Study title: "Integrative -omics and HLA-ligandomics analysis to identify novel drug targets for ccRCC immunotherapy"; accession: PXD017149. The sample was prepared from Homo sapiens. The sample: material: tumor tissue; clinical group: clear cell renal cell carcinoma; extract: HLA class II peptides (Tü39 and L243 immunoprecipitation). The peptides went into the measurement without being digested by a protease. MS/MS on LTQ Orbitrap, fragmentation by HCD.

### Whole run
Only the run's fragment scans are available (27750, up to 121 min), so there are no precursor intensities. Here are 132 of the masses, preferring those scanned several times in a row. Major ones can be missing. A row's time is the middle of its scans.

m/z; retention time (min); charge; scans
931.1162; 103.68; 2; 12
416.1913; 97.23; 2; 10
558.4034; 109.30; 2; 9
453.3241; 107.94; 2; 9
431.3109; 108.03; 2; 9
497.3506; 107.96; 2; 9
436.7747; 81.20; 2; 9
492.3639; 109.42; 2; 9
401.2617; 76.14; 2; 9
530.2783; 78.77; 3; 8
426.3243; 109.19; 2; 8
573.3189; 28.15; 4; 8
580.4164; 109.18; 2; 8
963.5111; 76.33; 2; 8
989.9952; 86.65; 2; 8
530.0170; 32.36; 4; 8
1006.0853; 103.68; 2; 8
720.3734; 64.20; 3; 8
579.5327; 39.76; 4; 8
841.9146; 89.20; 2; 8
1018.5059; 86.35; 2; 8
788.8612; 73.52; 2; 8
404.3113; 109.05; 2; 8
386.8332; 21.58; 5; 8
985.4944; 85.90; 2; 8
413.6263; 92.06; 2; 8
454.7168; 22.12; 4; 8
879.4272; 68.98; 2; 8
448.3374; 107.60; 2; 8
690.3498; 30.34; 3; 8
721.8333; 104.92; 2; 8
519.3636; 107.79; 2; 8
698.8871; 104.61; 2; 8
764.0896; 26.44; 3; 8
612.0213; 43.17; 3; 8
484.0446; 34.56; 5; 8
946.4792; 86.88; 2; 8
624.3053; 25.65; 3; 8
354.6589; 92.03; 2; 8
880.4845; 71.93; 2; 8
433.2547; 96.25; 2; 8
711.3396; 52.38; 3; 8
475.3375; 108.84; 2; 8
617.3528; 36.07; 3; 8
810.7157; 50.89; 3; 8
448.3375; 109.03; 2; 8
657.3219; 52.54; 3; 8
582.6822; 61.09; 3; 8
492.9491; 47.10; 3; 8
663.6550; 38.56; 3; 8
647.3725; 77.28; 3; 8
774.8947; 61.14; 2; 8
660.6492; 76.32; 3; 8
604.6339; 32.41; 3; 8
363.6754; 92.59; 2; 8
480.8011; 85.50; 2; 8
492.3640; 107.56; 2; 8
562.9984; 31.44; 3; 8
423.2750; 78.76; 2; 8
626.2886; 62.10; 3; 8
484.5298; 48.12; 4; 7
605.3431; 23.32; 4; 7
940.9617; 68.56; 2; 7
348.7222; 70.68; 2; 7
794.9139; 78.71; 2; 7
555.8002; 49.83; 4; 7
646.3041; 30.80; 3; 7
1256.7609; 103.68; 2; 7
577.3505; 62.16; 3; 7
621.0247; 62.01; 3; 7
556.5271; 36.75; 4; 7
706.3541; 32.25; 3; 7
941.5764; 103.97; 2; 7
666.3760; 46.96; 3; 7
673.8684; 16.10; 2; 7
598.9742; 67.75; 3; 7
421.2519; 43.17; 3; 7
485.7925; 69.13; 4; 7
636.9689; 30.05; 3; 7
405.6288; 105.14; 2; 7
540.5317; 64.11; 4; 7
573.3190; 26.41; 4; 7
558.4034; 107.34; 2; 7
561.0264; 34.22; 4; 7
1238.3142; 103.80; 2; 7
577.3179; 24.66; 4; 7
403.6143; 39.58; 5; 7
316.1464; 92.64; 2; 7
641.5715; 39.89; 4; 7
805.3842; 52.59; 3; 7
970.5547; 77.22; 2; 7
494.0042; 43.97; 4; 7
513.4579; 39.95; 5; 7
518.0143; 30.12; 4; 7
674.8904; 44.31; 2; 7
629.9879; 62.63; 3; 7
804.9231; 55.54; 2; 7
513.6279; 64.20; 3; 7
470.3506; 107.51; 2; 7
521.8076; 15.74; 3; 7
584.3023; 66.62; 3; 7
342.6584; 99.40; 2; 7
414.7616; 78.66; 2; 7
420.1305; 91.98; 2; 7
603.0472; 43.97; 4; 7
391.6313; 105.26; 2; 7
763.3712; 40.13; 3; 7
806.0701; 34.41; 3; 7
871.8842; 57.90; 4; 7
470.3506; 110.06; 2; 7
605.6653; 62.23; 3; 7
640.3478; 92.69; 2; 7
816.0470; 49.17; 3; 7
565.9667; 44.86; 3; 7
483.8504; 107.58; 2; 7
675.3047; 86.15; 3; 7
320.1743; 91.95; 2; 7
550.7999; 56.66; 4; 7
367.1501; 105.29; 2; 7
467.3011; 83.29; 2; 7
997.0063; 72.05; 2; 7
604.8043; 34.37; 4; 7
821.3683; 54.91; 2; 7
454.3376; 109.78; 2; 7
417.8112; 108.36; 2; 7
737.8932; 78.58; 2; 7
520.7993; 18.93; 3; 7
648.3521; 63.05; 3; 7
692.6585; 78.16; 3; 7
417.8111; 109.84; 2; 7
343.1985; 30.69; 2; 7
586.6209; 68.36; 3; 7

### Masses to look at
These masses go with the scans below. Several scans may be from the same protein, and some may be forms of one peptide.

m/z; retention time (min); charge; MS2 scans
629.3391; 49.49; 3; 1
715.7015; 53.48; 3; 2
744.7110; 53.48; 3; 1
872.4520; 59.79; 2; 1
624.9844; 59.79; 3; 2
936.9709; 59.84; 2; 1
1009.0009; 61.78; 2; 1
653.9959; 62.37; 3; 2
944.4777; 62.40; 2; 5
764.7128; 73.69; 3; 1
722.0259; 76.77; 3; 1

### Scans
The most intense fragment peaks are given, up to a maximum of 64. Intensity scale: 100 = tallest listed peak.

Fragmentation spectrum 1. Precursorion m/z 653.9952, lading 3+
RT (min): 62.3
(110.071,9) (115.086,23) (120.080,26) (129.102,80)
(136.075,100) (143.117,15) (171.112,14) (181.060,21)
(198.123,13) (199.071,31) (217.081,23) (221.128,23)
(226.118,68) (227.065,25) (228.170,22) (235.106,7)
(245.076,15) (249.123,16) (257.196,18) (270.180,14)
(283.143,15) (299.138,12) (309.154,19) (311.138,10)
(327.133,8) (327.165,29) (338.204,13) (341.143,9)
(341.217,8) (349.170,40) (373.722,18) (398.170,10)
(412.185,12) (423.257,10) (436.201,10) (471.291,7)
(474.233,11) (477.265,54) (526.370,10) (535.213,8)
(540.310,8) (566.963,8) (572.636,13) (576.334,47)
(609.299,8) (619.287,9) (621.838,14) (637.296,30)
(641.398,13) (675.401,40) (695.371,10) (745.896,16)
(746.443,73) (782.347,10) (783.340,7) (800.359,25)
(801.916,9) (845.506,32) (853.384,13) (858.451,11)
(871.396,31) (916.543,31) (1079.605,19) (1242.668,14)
Sequences that fit:
  EDPQTFYYAVAVVKKDS 99%
Ion assignments: 349.170 y(3); 477.265 y(4); 576.334 y(5); 675.401 y(6); 338.204 y(6) 2+; 746.443 y(7); 373.722 y(7) 2+; 845.506 y(8); 423.257 y(8) 2+; 916.543 y(9); 1079.605 y(10); 540.310 y(10) 2+; 1242.668 y(11); 621.838 y(11) 2+; 695.371 y(12) 2+; 745.896 y(13) 2+; 858.451 y(15) 2+; 572.636 y(15) 3+; 245.076 b(2); 227.065 b(2)-H2O; 217.081 a(2); 143.117 int(AV-CO); 171.112 int(AV); 198.123 int(PQ-CO); 221.128 int(TF-CO); 226.118 int(PQ); 228.170 int(VK); 235.106 int(YA); 249.123 int(TF); 257.196 int(KK); 270.180 int(VAV); 283.143 int(FY-CO); 299.138 int(YY-CO); 309.154 int(PQT-H2O); 311.138 int(FY); 327.133 int(YY); 327.165 int(PQT); 341.143 int(DPQ); 341.217 int(AVAV); 398.170 int(YYA); 412.185 int(TFY); 471.291 int(VKKD); 474.233 int(PQTF); 637.296 int(PQTFY); 800.359 int(PQTFYY); 120.080 Imm-F; 136.075 Imm-Y

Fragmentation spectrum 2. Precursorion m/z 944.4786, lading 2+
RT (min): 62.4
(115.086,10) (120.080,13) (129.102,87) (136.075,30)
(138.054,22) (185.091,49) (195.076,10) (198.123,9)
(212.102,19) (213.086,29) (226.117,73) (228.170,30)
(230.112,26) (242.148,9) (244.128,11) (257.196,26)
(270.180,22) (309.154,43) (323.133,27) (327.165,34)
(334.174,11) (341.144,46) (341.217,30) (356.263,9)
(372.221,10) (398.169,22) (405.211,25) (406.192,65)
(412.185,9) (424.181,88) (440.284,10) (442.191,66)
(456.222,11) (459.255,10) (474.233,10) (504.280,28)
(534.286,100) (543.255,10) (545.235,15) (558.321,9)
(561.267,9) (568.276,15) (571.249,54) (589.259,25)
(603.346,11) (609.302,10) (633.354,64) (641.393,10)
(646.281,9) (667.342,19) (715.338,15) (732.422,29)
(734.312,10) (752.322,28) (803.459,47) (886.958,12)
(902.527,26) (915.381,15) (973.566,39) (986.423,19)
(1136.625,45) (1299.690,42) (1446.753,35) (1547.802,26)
Sequences that fit:
  DPQTFYYAVAVVKKDSG 99%
Ion assignments: 406.192 y(4); 534.286 y(5); 633.354 y(6); 732.422 y(7); 803.459 y(8); 902.527 y(9); 973.566 y(10); 1136.625 y(11); 1299.690 y(12); 1446.753 y(13); 1547.802 y(14); 886.958 y(16) 2+; 213.086 b(2); 341.144 b(3); 442.191 b(4); 589.259 b(5); 752.322 b(6); 915.381 b(7); 986.423 b(8); 195.076 b(2)-H2O; 323.133 b(3)-H2O; 424.181 b(4)-H2O; 571.249 b(5)-H2O; 734.312 b(6)-H2O; 185.091 a(2); 561.267 a(5); 198.123 int(PQ-CO); 212.102 int(QT-H2O); 226.117 int(PQ); 228.170 int(VK); 230.112 int(QT); 242.148 int(AVA); 244.128 int(KD); 257.196 int(KK); 270.180 int(VAV); 309.154 int(PQT-H2O); 327.165 int(PQT); 334.174 int(YAV); 341.217 int(AVAV); 356.263 int(VKK); 372.221 int(KKD); 398.169 int(YYA); 405.211 int(YAVA); 412.185 int(TFY); 459.255 int(KKDS); 474.233 int(PQTF); 545.235 int(FYYA); 120.080 Imm-F; 136.075 Imm-Y

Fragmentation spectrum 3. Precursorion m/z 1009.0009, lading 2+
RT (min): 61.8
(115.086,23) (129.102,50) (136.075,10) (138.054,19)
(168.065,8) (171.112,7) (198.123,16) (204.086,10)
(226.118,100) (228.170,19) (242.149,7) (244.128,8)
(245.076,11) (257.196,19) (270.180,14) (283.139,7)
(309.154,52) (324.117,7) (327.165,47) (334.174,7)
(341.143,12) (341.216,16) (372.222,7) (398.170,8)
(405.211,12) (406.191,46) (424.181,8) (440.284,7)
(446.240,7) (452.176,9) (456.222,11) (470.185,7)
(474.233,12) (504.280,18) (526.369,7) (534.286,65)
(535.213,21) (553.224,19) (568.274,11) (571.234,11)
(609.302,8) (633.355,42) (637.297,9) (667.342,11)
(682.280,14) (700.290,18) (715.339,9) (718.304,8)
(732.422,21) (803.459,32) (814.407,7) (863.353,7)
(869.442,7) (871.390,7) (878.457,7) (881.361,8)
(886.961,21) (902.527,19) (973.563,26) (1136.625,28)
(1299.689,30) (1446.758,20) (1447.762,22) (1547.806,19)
Compared with scan 1, the neutral mass is about 57.02 Da heavier. The peaks in common include scan 1's b(2). Shifted by that mass: that scan's y(3) to 406.191 (y(4) here), y(4) to 534.286 (y(5) here), y(5) to 633.355 (y(6) here), y(6) to 732.422 (y(7) here), y(7) to 803.459 (y(8) here).
Sequences that fit:
  EDPQTFYYAVAVVKKDSG 99%
Ion assignments: 406.191 y(4); 534.286 y(5); 633.355 y(6); 732.422 y(7); 803.459 y(8); 902.527 y(9); 973.563 y(10); 1136.625 y(11); 1299.689 y(12); 1446.758 y(13); 1547.806 y(14); 886.961 y(16) 2+; 245.076 b(2); 470.185 b(4); 571.234 b(5); 718.304 b(6); 881.361 b(7); 324.117 b(3)-H2O; 452.176 b(4)-H2O; 553.224 b(5)-H2O; 700.290 b(6)-H2O; 863.353 b(7)-H2O; 171.112 int(AV); 198.123 int(PQ-CO); 226.118 int(PQ); 228.170 int(VK); 242.149 int(AVA); 244.128 int(KD); 257.196 int(KK); 270.180 int(VAV); 309.154 int(PQT-H2O); 327.165 int(PQT); 334.174 int(YAV); 341.143 int(DPQ); 341.216 int(AVAV); 372.222 int(KKD); 398.170 int(YYA); 405.211 int(YAVA); 474.233 int(PQTF); 637.297 int(PQTFY); 136.075 Imm-Y; 1447.762 y(13) M+1

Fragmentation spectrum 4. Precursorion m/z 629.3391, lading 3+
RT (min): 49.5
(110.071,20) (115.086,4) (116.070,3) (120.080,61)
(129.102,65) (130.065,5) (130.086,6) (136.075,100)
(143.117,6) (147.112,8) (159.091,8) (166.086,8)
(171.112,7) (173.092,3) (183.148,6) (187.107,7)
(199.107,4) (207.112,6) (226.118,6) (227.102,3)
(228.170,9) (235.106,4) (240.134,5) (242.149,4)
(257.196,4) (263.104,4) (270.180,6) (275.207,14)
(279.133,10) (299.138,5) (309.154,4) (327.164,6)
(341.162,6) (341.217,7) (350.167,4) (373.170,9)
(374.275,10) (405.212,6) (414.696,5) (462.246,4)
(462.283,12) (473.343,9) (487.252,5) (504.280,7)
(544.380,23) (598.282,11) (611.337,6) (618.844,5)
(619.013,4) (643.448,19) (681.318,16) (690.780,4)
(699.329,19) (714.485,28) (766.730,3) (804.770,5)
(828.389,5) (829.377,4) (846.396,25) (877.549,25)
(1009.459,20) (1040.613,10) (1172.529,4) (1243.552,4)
Sequences that fit:
  KEDPQTFYYAVAVVKK 99%
Ion assignments: 147.112 y(1); 275.207 y(2); 374.275 y(3); 473.343 y(4); 544.380 y(5); 643.448 y(6); 714.485 y(7); 877.549 y(8); 1040.613 y(9); 373.170 b(3); 598.282 b(5); 699.329 b(6); 350.167 b(6) 2+; 846.396 b(7); 1009.459 b(8); 1172.529 b(9); 1243.552 b(10); 129.102 y(1)-H2O; 130.086 y(1)-NH3; 257.196 y(2)-H2O; 240.134 b(2)-H2O; 227.102 b(4)-NH3 2+; 681.318 b(6)-H2O; 341.162 b(6)-H2O 2+; 828.389 b(7)-H2O; 829.377 b(7)-NH3; 414.696 b(7)-H2O 2+; 143.117 int(AV-CO); 171.112 int(AV); 207.112 int(YA-CO); 226.118 int(PQ); 228.170 int(VK); 235.106 int(YA); 242.149 int(AVA); 270.180 int(VAV); 309.154 int(PQT-H2O); 327.164 int(PQT); 341.217 int(AVAV); 405.212 int(YAVA); 120.080 Imm-F; 136.075 Imm-Y

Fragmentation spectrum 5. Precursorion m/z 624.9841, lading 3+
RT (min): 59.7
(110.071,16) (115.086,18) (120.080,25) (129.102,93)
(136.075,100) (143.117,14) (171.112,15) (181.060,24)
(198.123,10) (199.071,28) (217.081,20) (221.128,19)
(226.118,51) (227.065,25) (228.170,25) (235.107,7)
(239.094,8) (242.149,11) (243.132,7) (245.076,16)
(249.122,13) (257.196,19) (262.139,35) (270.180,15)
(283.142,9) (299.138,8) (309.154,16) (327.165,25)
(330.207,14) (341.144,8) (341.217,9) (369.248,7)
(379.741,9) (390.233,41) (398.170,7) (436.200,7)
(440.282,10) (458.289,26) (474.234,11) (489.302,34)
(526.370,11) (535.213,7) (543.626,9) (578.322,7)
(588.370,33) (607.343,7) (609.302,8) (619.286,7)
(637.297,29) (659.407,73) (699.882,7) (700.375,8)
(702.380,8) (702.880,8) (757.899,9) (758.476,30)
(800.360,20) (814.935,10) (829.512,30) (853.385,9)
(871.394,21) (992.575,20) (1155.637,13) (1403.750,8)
Relative to scan 1, the neutral mass is about 87.03 Da lighter. The peaks in common include that scan's b(2). Moved by the same mass: that scan's y(3) to 262.139 (y(2) here), y(4) to 390.233 (y(3) here), y(5) to 489.302 (y(4) here), y(6) to 588.370 (y(5) here), y(7) to 659.407 (y(6) here).
Sequences that fit:
  EDPQTFYYAVAVVKKD 99%
Ion assignments: 262.139 y(2); 390.233 y(3); 489.302 y(4); 588.370 y(5); 659.407 y(6); 330.207 y(6) 2+; 758.476 y(7); 379.741 y(7) 2+; 829.512 y(8); 992.575 y(9); 1155.637 y(10); 578.322 y(10) 2+; 1403.750 y(12); 702.380 y(12) 2+; 814.935 y(14) 2+; 543.626 y(14) 3+; 245.076 b(2); 757.899 y(13)-NH3 2+; 227.065 b(2)-H2O; 217.081 a(2); 143.117 int(AV-CO); 171.112 int(AV); 198.123 int(PQ-CO); 221.128 int(TF-CO); 226.118 int(PQ); 228.170 int(VK); 235.107 int(YA); 242.149 int(AVA); 249.122 int(TF); 257.196 int(KK); 270.180 int(VAV); 309.154 int(PQT-H2O); 327.165 int(PQT); 341.144 int(DPQ); 341.217 int(AVAV); 369.248 int(VAVV); 398.170 int(YYA); 474.234 int(PQTF); 637.297 int(PQTFY); 800.360 int(PQTFYY); 120.080 Imm-F; 136.075 Imm-Y; 702.880 y(12) 2+ M+1

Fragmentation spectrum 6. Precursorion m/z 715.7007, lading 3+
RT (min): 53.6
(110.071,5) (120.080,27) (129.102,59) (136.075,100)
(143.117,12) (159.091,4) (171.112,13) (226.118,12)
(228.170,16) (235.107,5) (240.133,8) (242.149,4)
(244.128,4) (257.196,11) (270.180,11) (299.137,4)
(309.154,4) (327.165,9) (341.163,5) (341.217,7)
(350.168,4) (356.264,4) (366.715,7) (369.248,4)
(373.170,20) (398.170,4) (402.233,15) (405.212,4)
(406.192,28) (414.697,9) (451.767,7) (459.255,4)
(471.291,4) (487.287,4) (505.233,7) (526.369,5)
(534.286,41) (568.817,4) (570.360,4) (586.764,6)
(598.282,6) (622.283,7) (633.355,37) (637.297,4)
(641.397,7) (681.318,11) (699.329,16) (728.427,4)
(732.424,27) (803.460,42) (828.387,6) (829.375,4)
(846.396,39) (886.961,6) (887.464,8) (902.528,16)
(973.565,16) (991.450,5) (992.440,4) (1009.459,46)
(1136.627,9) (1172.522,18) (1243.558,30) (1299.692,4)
Compared with scan 3, this peptide measures about 128.09 Da heavier. The peaks in common include scan 3's y(6), y(7), y(8), y(9), y(10), y(11), y(12) and y(16) 2+. Moved by the same mass: that scan's b(2) to 373.170 (b(3) here), b(4) to 598.282 (b(5) here), b(5) to 699.329 (b(6) here), b(6) to 846.396 (b(7) here), b(7) to 1009.459 (b(8) here).
Sequences that fit:
  KEDPQTFYYAVAVVKKDSG 99%
Ion assignments: 406.192 y(4); 534.286 y(5); 633.355 y(6); 732.424 y(7); 366.715 y(7) 2+; 803.460 y(8); 402.233 y(8) 2+; 902.528 y(9); 451.767 y(9) 2+; 973.565 y(10); 487.287 y(10) 2+; 1136.627 y(11); 568.817 y(11) 2+; 1299.692 y(12); 886.961 y(16) 2+; 373.170 b(3); 598.282 b(5); 699.329 b(6); 350.168 b(6) 2+; 846.396 b(7); 1009.459 b(8); 505.233 b(8) 2+; 1172.522 b(9); 586.764 b(9) 2+; 1243.558 b(10); 622.283 b(10) 2+; 240.133 b(2)-H2O; 681.318 b(6)-H2O; 341.163 b(6)-H2O 2+; 828.387 b(7)-H2O; 829.375 b(7)-NH3; 414.697 b(7)-H2O 2+; 991.450 b(8)-H2O; 992.440 b(8)-NH3; 143.117 int(AV-CO); 171.112 int(AV); 226.118 int(PQ); 228.170 int(VK); 235.107 int(YA); 242.149 int(AVA); 244.128 int(KD); 257.196 int(KK); 270.180 int(VAV); 309.154 int(PQT-H2O); 327.165 int(PQT); 341.217 int(AVAV); 356.264 int(VKK); 369.248 int(VAVV); 398.170 int(YYA); 405.212 int(YAVA); 459.255 int(KKDS); 471.291 int(VKKD); 637.297 int(PQTFY); 120.080 Imm-F; 136.075 Imm-Y; 887.464 y(16) 2+ M+1

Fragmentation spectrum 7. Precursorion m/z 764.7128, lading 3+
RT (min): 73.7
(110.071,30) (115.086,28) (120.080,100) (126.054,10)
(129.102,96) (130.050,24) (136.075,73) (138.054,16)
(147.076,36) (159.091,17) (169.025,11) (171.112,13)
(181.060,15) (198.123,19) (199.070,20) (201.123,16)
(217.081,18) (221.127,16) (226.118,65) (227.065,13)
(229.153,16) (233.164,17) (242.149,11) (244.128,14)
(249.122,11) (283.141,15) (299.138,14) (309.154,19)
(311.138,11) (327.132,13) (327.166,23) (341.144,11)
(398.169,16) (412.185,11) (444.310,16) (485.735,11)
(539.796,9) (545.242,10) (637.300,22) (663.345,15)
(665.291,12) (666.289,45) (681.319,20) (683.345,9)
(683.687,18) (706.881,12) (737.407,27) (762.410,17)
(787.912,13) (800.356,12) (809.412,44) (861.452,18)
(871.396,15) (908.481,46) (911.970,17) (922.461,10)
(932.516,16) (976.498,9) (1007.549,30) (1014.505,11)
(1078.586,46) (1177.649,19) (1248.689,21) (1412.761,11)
Relative to scan 3, the neutral mass is about 275.13 Da heavier. Shifted by that mass: scan 3's y(4) to 681.319 (y(6) here), y(5) to 809.412 (y(7) here), y(6) to 908.481 (y(8) here), y(7) to 1007.549 (y(9) here), y(8) to 1078.586 (y(10) here).
Sequences that fit:
  EDPQTFYYAVAVVKKDSGFQ 99%
Ion assignments: 147.076 y(1); 681.319 y(6); 809.412 y(7); 908.481 y(8); 1007.549 y(9); 1078.586 y(10); 539.796 y(10) 2+; 1177.649 y(11); 1248.689 y(12); 787.912 y(14) 2+; 861.452 y(15) 2+; 911.970 y(16) 2+; 130.050 y(1)-NH3; 227.065 b(2)-H2O; 217.081 a(2); 242.149 int(AVA); 309.154 int(PQT-H2O); 327.166 int(PQT); 341.144 int(DPQ); 398.169 int(YYA); 412.185 int(TFY); 637.300 int(PQTFY); 800.356 int(PQTFYY); 120.080 Imm-F; 136.075 Imm-Y

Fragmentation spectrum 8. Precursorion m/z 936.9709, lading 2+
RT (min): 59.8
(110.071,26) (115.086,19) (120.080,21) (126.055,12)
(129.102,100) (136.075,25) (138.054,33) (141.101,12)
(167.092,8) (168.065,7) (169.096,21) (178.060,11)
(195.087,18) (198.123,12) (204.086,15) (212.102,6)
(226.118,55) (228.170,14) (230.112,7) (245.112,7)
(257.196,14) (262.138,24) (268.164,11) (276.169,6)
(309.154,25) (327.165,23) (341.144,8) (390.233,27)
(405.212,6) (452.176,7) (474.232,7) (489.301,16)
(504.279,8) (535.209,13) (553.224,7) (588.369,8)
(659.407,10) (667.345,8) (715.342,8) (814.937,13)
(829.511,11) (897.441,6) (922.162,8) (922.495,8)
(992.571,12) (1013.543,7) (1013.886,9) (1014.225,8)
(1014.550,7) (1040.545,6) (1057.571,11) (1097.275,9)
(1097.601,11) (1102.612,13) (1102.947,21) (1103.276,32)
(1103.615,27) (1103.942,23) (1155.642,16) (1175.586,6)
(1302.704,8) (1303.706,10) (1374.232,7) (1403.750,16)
Same neutral mass as scan 5, at another charge and at about the same time. The peaks in common include that scan's y(4), y(5), y(6), y(8), y(9), y(10), y(12) and y(14) 2+.
Sequences that fit:
  EDPQTFYYAVAVVKKD 99%
Ion assignments: 262.138 y(2); 390.233 y(3); 489.301 y(4); 588.369 y(5); 659.407 y(6); 829.511 y(8); 992.571 y(9); 1155.642 y(10); 1302.704 y(11); 1403.750 y(12); 814.937 y(14) 2+; 245.112 y(2)-NH3; 452.176 b(4)-H2O; 553.224 b(5)-H2O; 309.154 int(PQT-H2O); 327.165 int(PQT); 341.144 int(DPQ); 405.212 int(YAVA); 474.232 int(PQTF); 120.080 Imm-F; 136.075 Imm-Y; 1303.706 y(11) M+1

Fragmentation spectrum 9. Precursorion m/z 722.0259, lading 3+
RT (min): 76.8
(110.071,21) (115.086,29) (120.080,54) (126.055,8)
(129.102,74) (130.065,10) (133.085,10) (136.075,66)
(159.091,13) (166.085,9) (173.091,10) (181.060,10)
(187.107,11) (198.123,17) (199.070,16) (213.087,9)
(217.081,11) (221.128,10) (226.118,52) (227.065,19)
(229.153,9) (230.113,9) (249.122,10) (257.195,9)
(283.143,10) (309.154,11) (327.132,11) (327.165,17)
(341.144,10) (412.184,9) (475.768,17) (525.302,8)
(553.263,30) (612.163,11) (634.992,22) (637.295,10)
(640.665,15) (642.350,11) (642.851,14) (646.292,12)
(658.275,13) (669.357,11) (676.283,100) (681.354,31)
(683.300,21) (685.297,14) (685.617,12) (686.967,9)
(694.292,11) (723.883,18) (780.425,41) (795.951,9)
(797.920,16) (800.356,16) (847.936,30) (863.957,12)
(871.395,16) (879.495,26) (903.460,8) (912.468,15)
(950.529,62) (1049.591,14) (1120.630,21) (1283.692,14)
Relative to scan 7, the neutral mass is about 128.06 Da lighter. Shifted by that mass: scan 7's y(6) to 553.263 (y(5) here), y(7) to 681.354 (y(6) here), y(8) to 780.425 (y(7) here), y(9) to 879.495 (y(8) here), y(10) to 950.529 (y(9) here).
Sequences that fit:
  EDPQTFYYAVAVVKKDSGF 99%
Ion assignments: 166.085 y(1); 553.263 y(5); 681.354 y(6); 780.425 y(7); 879.495 y(8); 950.529 y(9); 475.768 y(9) 2+; 1049.591 y(10); 525.302 y(10) 2+; 1120.630 y(11); 1283.692 y(12); 642.350 y(12) 2+; 723.883 y(13) 2+; 847.936 y(15) 2+; 640.665 y(17) 3+; 903.460 y(16)-NH3 2+; 227.065 b(2)-H2O; 217.081 a(2); 309.154 int(PQT-H2O); 327.165 int(PQT); 341.144 int(DPQ); 412.184 int(TFY); 637.295 int(PQTFY); 800.356 int(PQTFYY); 120.080 Imm-F; 136.075 Imm-Y; 642.851 y(12) 2+ M+1

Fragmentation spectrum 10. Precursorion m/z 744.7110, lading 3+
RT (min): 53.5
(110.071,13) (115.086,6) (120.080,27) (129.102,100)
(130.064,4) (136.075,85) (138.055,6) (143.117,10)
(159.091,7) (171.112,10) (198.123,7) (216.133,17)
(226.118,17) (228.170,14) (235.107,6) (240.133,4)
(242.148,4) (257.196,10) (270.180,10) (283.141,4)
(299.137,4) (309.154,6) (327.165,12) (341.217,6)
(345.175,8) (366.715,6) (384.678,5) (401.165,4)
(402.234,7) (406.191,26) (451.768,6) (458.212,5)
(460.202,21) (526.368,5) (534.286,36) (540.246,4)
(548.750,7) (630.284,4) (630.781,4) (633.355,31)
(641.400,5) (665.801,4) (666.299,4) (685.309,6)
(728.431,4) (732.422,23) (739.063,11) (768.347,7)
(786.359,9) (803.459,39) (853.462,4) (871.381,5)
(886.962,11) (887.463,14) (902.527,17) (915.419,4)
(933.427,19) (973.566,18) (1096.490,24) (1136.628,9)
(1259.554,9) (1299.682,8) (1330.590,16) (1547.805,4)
Against scan 6, this peptide measures about 87.03 Da heavier. The peaks in common include scan 6's y(8), y(8) 2+, y(9), y(9) 2+, y(10), y(11), y(12) and y(16) 2+. Shifted by that mass: that scan's b(3) to 460.202 (b(4) here), b(5) to 685.309 (b(6) here), b(6) to 786.359 (b(7) here), b(7) to 933.427 (b(8) here), b(8) to 1096.490 (b(9) here).
Sequences that fit:
  SKEDPQTFYYAVAVVKKDSG 99%
Ion assignments: 406.191 y(4); 534.286 y(5); 633.355 y(6); 732.422 y(7); 366.715 y(7) 2+; 803.459 y(8); 402.234 y(8) 2+; 902.527 y(9); 451.768 y(9) 2+; 973.566 y(10); 1136.628 y(11); 1299.682 y(12); 1547.805 y(14); 886.962 y(16) 2+; 216.133 b(2); 345.175 b(3); 460.202 b(4); 685.309 b(6); 786.359 b(7); 933.427 b(8); 1096.490 b(9); 548.750 b(9) 2+; 1259.554 b(10); 630.284 b(10) 2+; 1330.590 b(11); 665.801 b(11) 2+; 198.123 b(2)-H2O; 327.165 b(3)-H2O; 768.347 b(7)-H2O; 384.678 b(7)-H2O 2+; 915.419 b(8)-H2O; 458.212 b(8)-H2O 2+; 143.117 int(AV-CO); 171.112 int(AV); 226.118 int(PQ); 228.170 int(VK); 235.107 int(YA); 242.148 int(AVA); 257.196 int(KK); 270.180 int(VAV); 341.217 int(AVAV); 540.246 int(QTFY); 120.080 Imm-F; 136.075 Imm-Y; 630.781 b(10) 2+ M+1; 666.299 b(11) 2+ M+1; 887.463 y(16) 2+ M+1

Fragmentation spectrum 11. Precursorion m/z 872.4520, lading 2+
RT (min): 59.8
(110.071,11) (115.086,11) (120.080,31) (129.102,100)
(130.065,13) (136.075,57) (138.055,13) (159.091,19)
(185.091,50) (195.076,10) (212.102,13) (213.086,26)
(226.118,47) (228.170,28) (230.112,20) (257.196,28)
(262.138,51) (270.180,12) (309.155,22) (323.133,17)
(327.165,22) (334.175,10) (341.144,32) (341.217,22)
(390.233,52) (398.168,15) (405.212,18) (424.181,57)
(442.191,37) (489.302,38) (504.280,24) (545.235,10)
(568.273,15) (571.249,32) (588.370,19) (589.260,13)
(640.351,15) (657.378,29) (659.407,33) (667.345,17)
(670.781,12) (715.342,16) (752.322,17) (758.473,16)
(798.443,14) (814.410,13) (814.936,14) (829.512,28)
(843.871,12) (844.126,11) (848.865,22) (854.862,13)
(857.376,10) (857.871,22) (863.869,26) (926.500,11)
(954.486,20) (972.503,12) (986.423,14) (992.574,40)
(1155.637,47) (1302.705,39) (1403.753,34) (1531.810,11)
Relative to scan 8, this peptide measures about 129.04 Da lighter. The peaks in common include that scan's y(5), y(6), y(8), y(9), y(10), y(11), y(12) and y(14) 2+.
Sequences that fit:
  DPQTFYYAVAVVKKD 99%
Ion assignments: 262.138 y(2); 390.233 y(3); 489.302 y(4); 588.370 y(5); 659.407 y(6); 758.473 y(7); 829.512 y(8); 992.574 y(9); 1155.637 y(10); 1302.705 y(11); 1403.753 y(12); 1531.810 y(13); 814.936 y(14) 2+; 213.086 b(2); 341.144 b(3); 442.191 b(4); 589.260 b(5); 752.322 b(6); 986.423 b(8); 195.076 b(2)-H2O; 323.133 b(3)-H2O; 424.181 b(4)-H2O; 571.249 b(5)-H2O; 185.091 a(2); 212.102 int(QT-H2O); 226.118 int(PQ); 228.170 int(VK); 230.112 int(QT); 257.196 int(KK); 270.180 int(VAV); 309.155 int(PQT-H2O); 327.165 int(PQT); 334.175 int(YAV); 341.217 int(AVAV); 398.168 int(YYA); 405.212 int(YAVA); 545.235 int(FYYA); 120.080 Imm-F; 136.075 Imm-Y

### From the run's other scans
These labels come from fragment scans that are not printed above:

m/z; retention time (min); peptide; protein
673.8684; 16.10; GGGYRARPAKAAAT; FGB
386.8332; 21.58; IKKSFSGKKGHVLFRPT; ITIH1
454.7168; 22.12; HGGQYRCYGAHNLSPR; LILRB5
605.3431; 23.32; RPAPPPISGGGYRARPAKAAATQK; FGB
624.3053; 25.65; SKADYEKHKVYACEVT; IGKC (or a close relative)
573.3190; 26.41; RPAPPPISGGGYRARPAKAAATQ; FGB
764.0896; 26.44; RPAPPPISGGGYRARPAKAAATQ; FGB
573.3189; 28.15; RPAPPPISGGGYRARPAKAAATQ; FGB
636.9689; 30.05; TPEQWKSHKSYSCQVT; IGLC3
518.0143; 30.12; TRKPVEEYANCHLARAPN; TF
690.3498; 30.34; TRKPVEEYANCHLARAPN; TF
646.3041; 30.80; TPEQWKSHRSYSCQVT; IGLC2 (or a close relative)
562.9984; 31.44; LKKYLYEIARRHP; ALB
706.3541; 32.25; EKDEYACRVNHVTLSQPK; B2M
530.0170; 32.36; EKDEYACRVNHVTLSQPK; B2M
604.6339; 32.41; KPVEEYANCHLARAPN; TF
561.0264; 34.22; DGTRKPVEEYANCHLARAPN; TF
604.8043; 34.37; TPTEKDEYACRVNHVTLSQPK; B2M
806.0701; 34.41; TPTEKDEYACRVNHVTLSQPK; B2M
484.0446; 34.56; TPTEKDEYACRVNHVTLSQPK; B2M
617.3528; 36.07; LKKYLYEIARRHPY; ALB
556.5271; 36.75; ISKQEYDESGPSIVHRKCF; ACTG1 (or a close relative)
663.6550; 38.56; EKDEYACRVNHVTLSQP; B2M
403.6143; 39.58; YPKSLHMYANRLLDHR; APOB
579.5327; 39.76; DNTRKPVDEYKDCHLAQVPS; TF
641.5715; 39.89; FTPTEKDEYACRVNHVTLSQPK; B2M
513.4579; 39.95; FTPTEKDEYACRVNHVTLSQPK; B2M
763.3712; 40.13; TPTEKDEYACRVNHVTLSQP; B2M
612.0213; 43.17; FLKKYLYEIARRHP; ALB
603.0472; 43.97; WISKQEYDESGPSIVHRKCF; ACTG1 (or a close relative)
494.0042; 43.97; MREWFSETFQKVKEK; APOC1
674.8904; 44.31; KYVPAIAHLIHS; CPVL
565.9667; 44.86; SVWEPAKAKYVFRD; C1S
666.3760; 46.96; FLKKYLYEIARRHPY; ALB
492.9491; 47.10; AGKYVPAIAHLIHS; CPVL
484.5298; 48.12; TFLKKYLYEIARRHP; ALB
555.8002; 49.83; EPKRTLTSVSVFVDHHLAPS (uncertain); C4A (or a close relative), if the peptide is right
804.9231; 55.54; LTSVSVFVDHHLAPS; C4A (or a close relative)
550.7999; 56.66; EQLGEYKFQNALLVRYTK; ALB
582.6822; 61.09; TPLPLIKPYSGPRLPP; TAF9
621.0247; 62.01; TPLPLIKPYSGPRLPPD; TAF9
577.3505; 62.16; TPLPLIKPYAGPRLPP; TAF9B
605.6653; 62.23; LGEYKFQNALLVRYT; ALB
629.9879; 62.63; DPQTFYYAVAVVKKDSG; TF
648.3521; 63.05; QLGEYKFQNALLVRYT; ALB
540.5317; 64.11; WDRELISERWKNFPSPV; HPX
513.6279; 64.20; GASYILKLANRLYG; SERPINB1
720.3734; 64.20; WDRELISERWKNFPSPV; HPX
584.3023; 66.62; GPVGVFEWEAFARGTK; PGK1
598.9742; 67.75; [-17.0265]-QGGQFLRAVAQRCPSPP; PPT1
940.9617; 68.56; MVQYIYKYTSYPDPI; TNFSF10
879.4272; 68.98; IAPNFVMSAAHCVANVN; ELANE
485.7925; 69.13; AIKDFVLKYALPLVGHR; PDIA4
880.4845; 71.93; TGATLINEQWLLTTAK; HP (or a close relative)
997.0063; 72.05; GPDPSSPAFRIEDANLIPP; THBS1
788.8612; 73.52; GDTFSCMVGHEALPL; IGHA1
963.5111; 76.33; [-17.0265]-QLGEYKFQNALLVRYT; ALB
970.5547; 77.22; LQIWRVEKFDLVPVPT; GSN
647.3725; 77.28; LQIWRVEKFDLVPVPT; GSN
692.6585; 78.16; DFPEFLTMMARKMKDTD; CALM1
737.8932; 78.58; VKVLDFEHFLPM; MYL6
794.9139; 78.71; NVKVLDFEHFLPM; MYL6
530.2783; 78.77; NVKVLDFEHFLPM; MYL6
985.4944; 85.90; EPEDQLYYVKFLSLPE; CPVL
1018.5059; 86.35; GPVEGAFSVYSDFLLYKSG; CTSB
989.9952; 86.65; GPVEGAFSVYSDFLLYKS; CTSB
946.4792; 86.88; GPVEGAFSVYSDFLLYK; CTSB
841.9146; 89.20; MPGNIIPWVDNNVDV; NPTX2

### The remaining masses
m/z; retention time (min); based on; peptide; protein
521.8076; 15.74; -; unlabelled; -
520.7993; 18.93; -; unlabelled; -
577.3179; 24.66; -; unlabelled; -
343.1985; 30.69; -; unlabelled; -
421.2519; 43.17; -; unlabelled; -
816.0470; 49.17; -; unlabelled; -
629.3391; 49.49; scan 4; KEDPQTFYYAVAVVKK; TF
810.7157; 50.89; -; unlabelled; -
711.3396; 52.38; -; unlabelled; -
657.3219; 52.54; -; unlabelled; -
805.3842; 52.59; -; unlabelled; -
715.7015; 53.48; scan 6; KEDPQTFYYAVAVVKKDSG; TF
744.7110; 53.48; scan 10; SKEDPQTFYYAVAVVKKDSG; TF
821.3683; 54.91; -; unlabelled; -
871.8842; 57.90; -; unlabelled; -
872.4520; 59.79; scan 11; DPQTFYYAVAVVKKD; TF
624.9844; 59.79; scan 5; EDPQTFYYAVAVVKKD; TF
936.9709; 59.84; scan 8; EDPQTFYYAVAVVKKD; TF
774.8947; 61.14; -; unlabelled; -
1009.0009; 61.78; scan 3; EDPQTFYYAVAVVKKDSG; TF
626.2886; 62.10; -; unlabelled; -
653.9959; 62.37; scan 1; EDPQTFYYAVAVVKKDS; TF
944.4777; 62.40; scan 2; DPQTFYYAVAVVKKDSG; TF
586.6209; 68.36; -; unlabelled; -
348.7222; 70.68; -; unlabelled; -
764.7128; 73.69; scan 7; EDPQTFYYAVAVVKKDSGFQ; TF
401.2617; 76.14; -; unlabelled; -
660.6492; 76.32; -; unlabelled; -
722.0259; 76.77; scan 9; EDPQTFYYAVAVVKKDSGF; TF
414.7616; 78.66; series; probably a PEG-type polymer or detergent, in a series with steps of C2H4O; -
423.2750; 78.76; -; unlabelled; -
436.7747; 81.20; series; probably a PEG-type polymer or detergent, in a series with steps of C2H4O; -
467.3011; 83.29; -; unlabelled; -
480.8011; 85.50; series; probably a PEG-type polymer or detergent, in a series with steps of C2H4O; -
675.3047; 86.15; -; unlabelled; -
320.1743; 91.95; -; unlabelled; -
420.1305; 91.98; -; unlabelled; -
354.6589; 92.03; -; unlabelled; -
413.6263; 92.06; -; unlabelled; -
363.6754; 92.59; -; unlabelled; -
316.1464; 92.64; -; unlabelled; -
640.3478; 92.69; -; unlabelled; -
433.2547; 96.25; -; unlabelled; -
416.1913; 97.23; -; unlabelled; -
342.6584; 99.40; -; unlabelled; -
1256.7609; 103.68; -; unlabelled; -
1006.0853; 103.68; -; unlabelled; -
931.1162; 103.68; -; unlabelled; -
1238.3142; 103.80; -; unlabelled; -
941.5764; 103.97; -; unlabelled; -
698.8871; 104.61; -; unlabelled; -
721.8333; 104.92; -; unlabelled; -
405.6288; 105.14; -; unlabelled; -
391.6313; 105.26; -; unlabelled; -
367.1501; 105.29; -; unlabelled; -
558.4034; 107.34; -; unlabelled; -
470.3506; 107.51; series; probably a PEG-type polymer or detergent, in a series with steps of C2H4O; -
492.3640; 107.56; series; probably a PEG-type polymer or detergent, in a series with steps of C2H4O; -
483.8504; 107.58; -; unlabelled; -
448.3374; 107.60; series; probably a PEG-type polymer or detergent, in a series with steps of C2H4O; -
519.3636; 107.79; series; probably a PEG-type polymer or detergent, in a series with steps of C2H4O; -
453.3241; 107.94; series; probably a PEG-type polymer or detergent, in a series with steps of C2H4O; -
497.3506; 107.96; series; probably a PEG-type polymer or detergent, in a series with steps of C2H4O; -
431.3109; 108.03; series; probably a PEG-type polymer or detergent, in a series with steps of C2H4O; -
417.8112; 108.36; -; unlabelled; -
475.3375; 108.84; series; probably a PEG-type polymer or detergent, in a series with steps of C2H4O; -
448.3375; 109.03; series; probably a PEG-type polymer or detergent, in a series with steps of C2H4O; -
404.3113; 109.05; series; probably a PEG-type polymer or detergent, in a series with steps of C2H4O; -
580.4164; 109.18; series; probably a PEG-type polymer or detergent, in a series with steps of C2H4O; -
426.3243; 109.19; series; probably a PEG-type polymer or detergent, in a series with steps of C2H4O; -
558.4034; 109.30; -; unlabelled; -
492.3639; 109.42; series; probably a PEG-type polymer or detergent, in a series with steps of C2H4O; -
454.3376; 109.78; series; probably a PEG-type polymer or detergent, in a series with steps of C2H4O; -
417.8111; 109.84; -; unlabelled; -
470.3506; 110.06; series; probably a PEG-type polymer or detergent, in a series with steps of C2H4O; -

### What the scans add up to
- Scans 1, 2, 3, 4, 5, 6, 7, 8, 9, 10 and 11: 10 peptides of Serotransferrin (TF, P02787). These scans cover residues 106-127 of its 698 residues.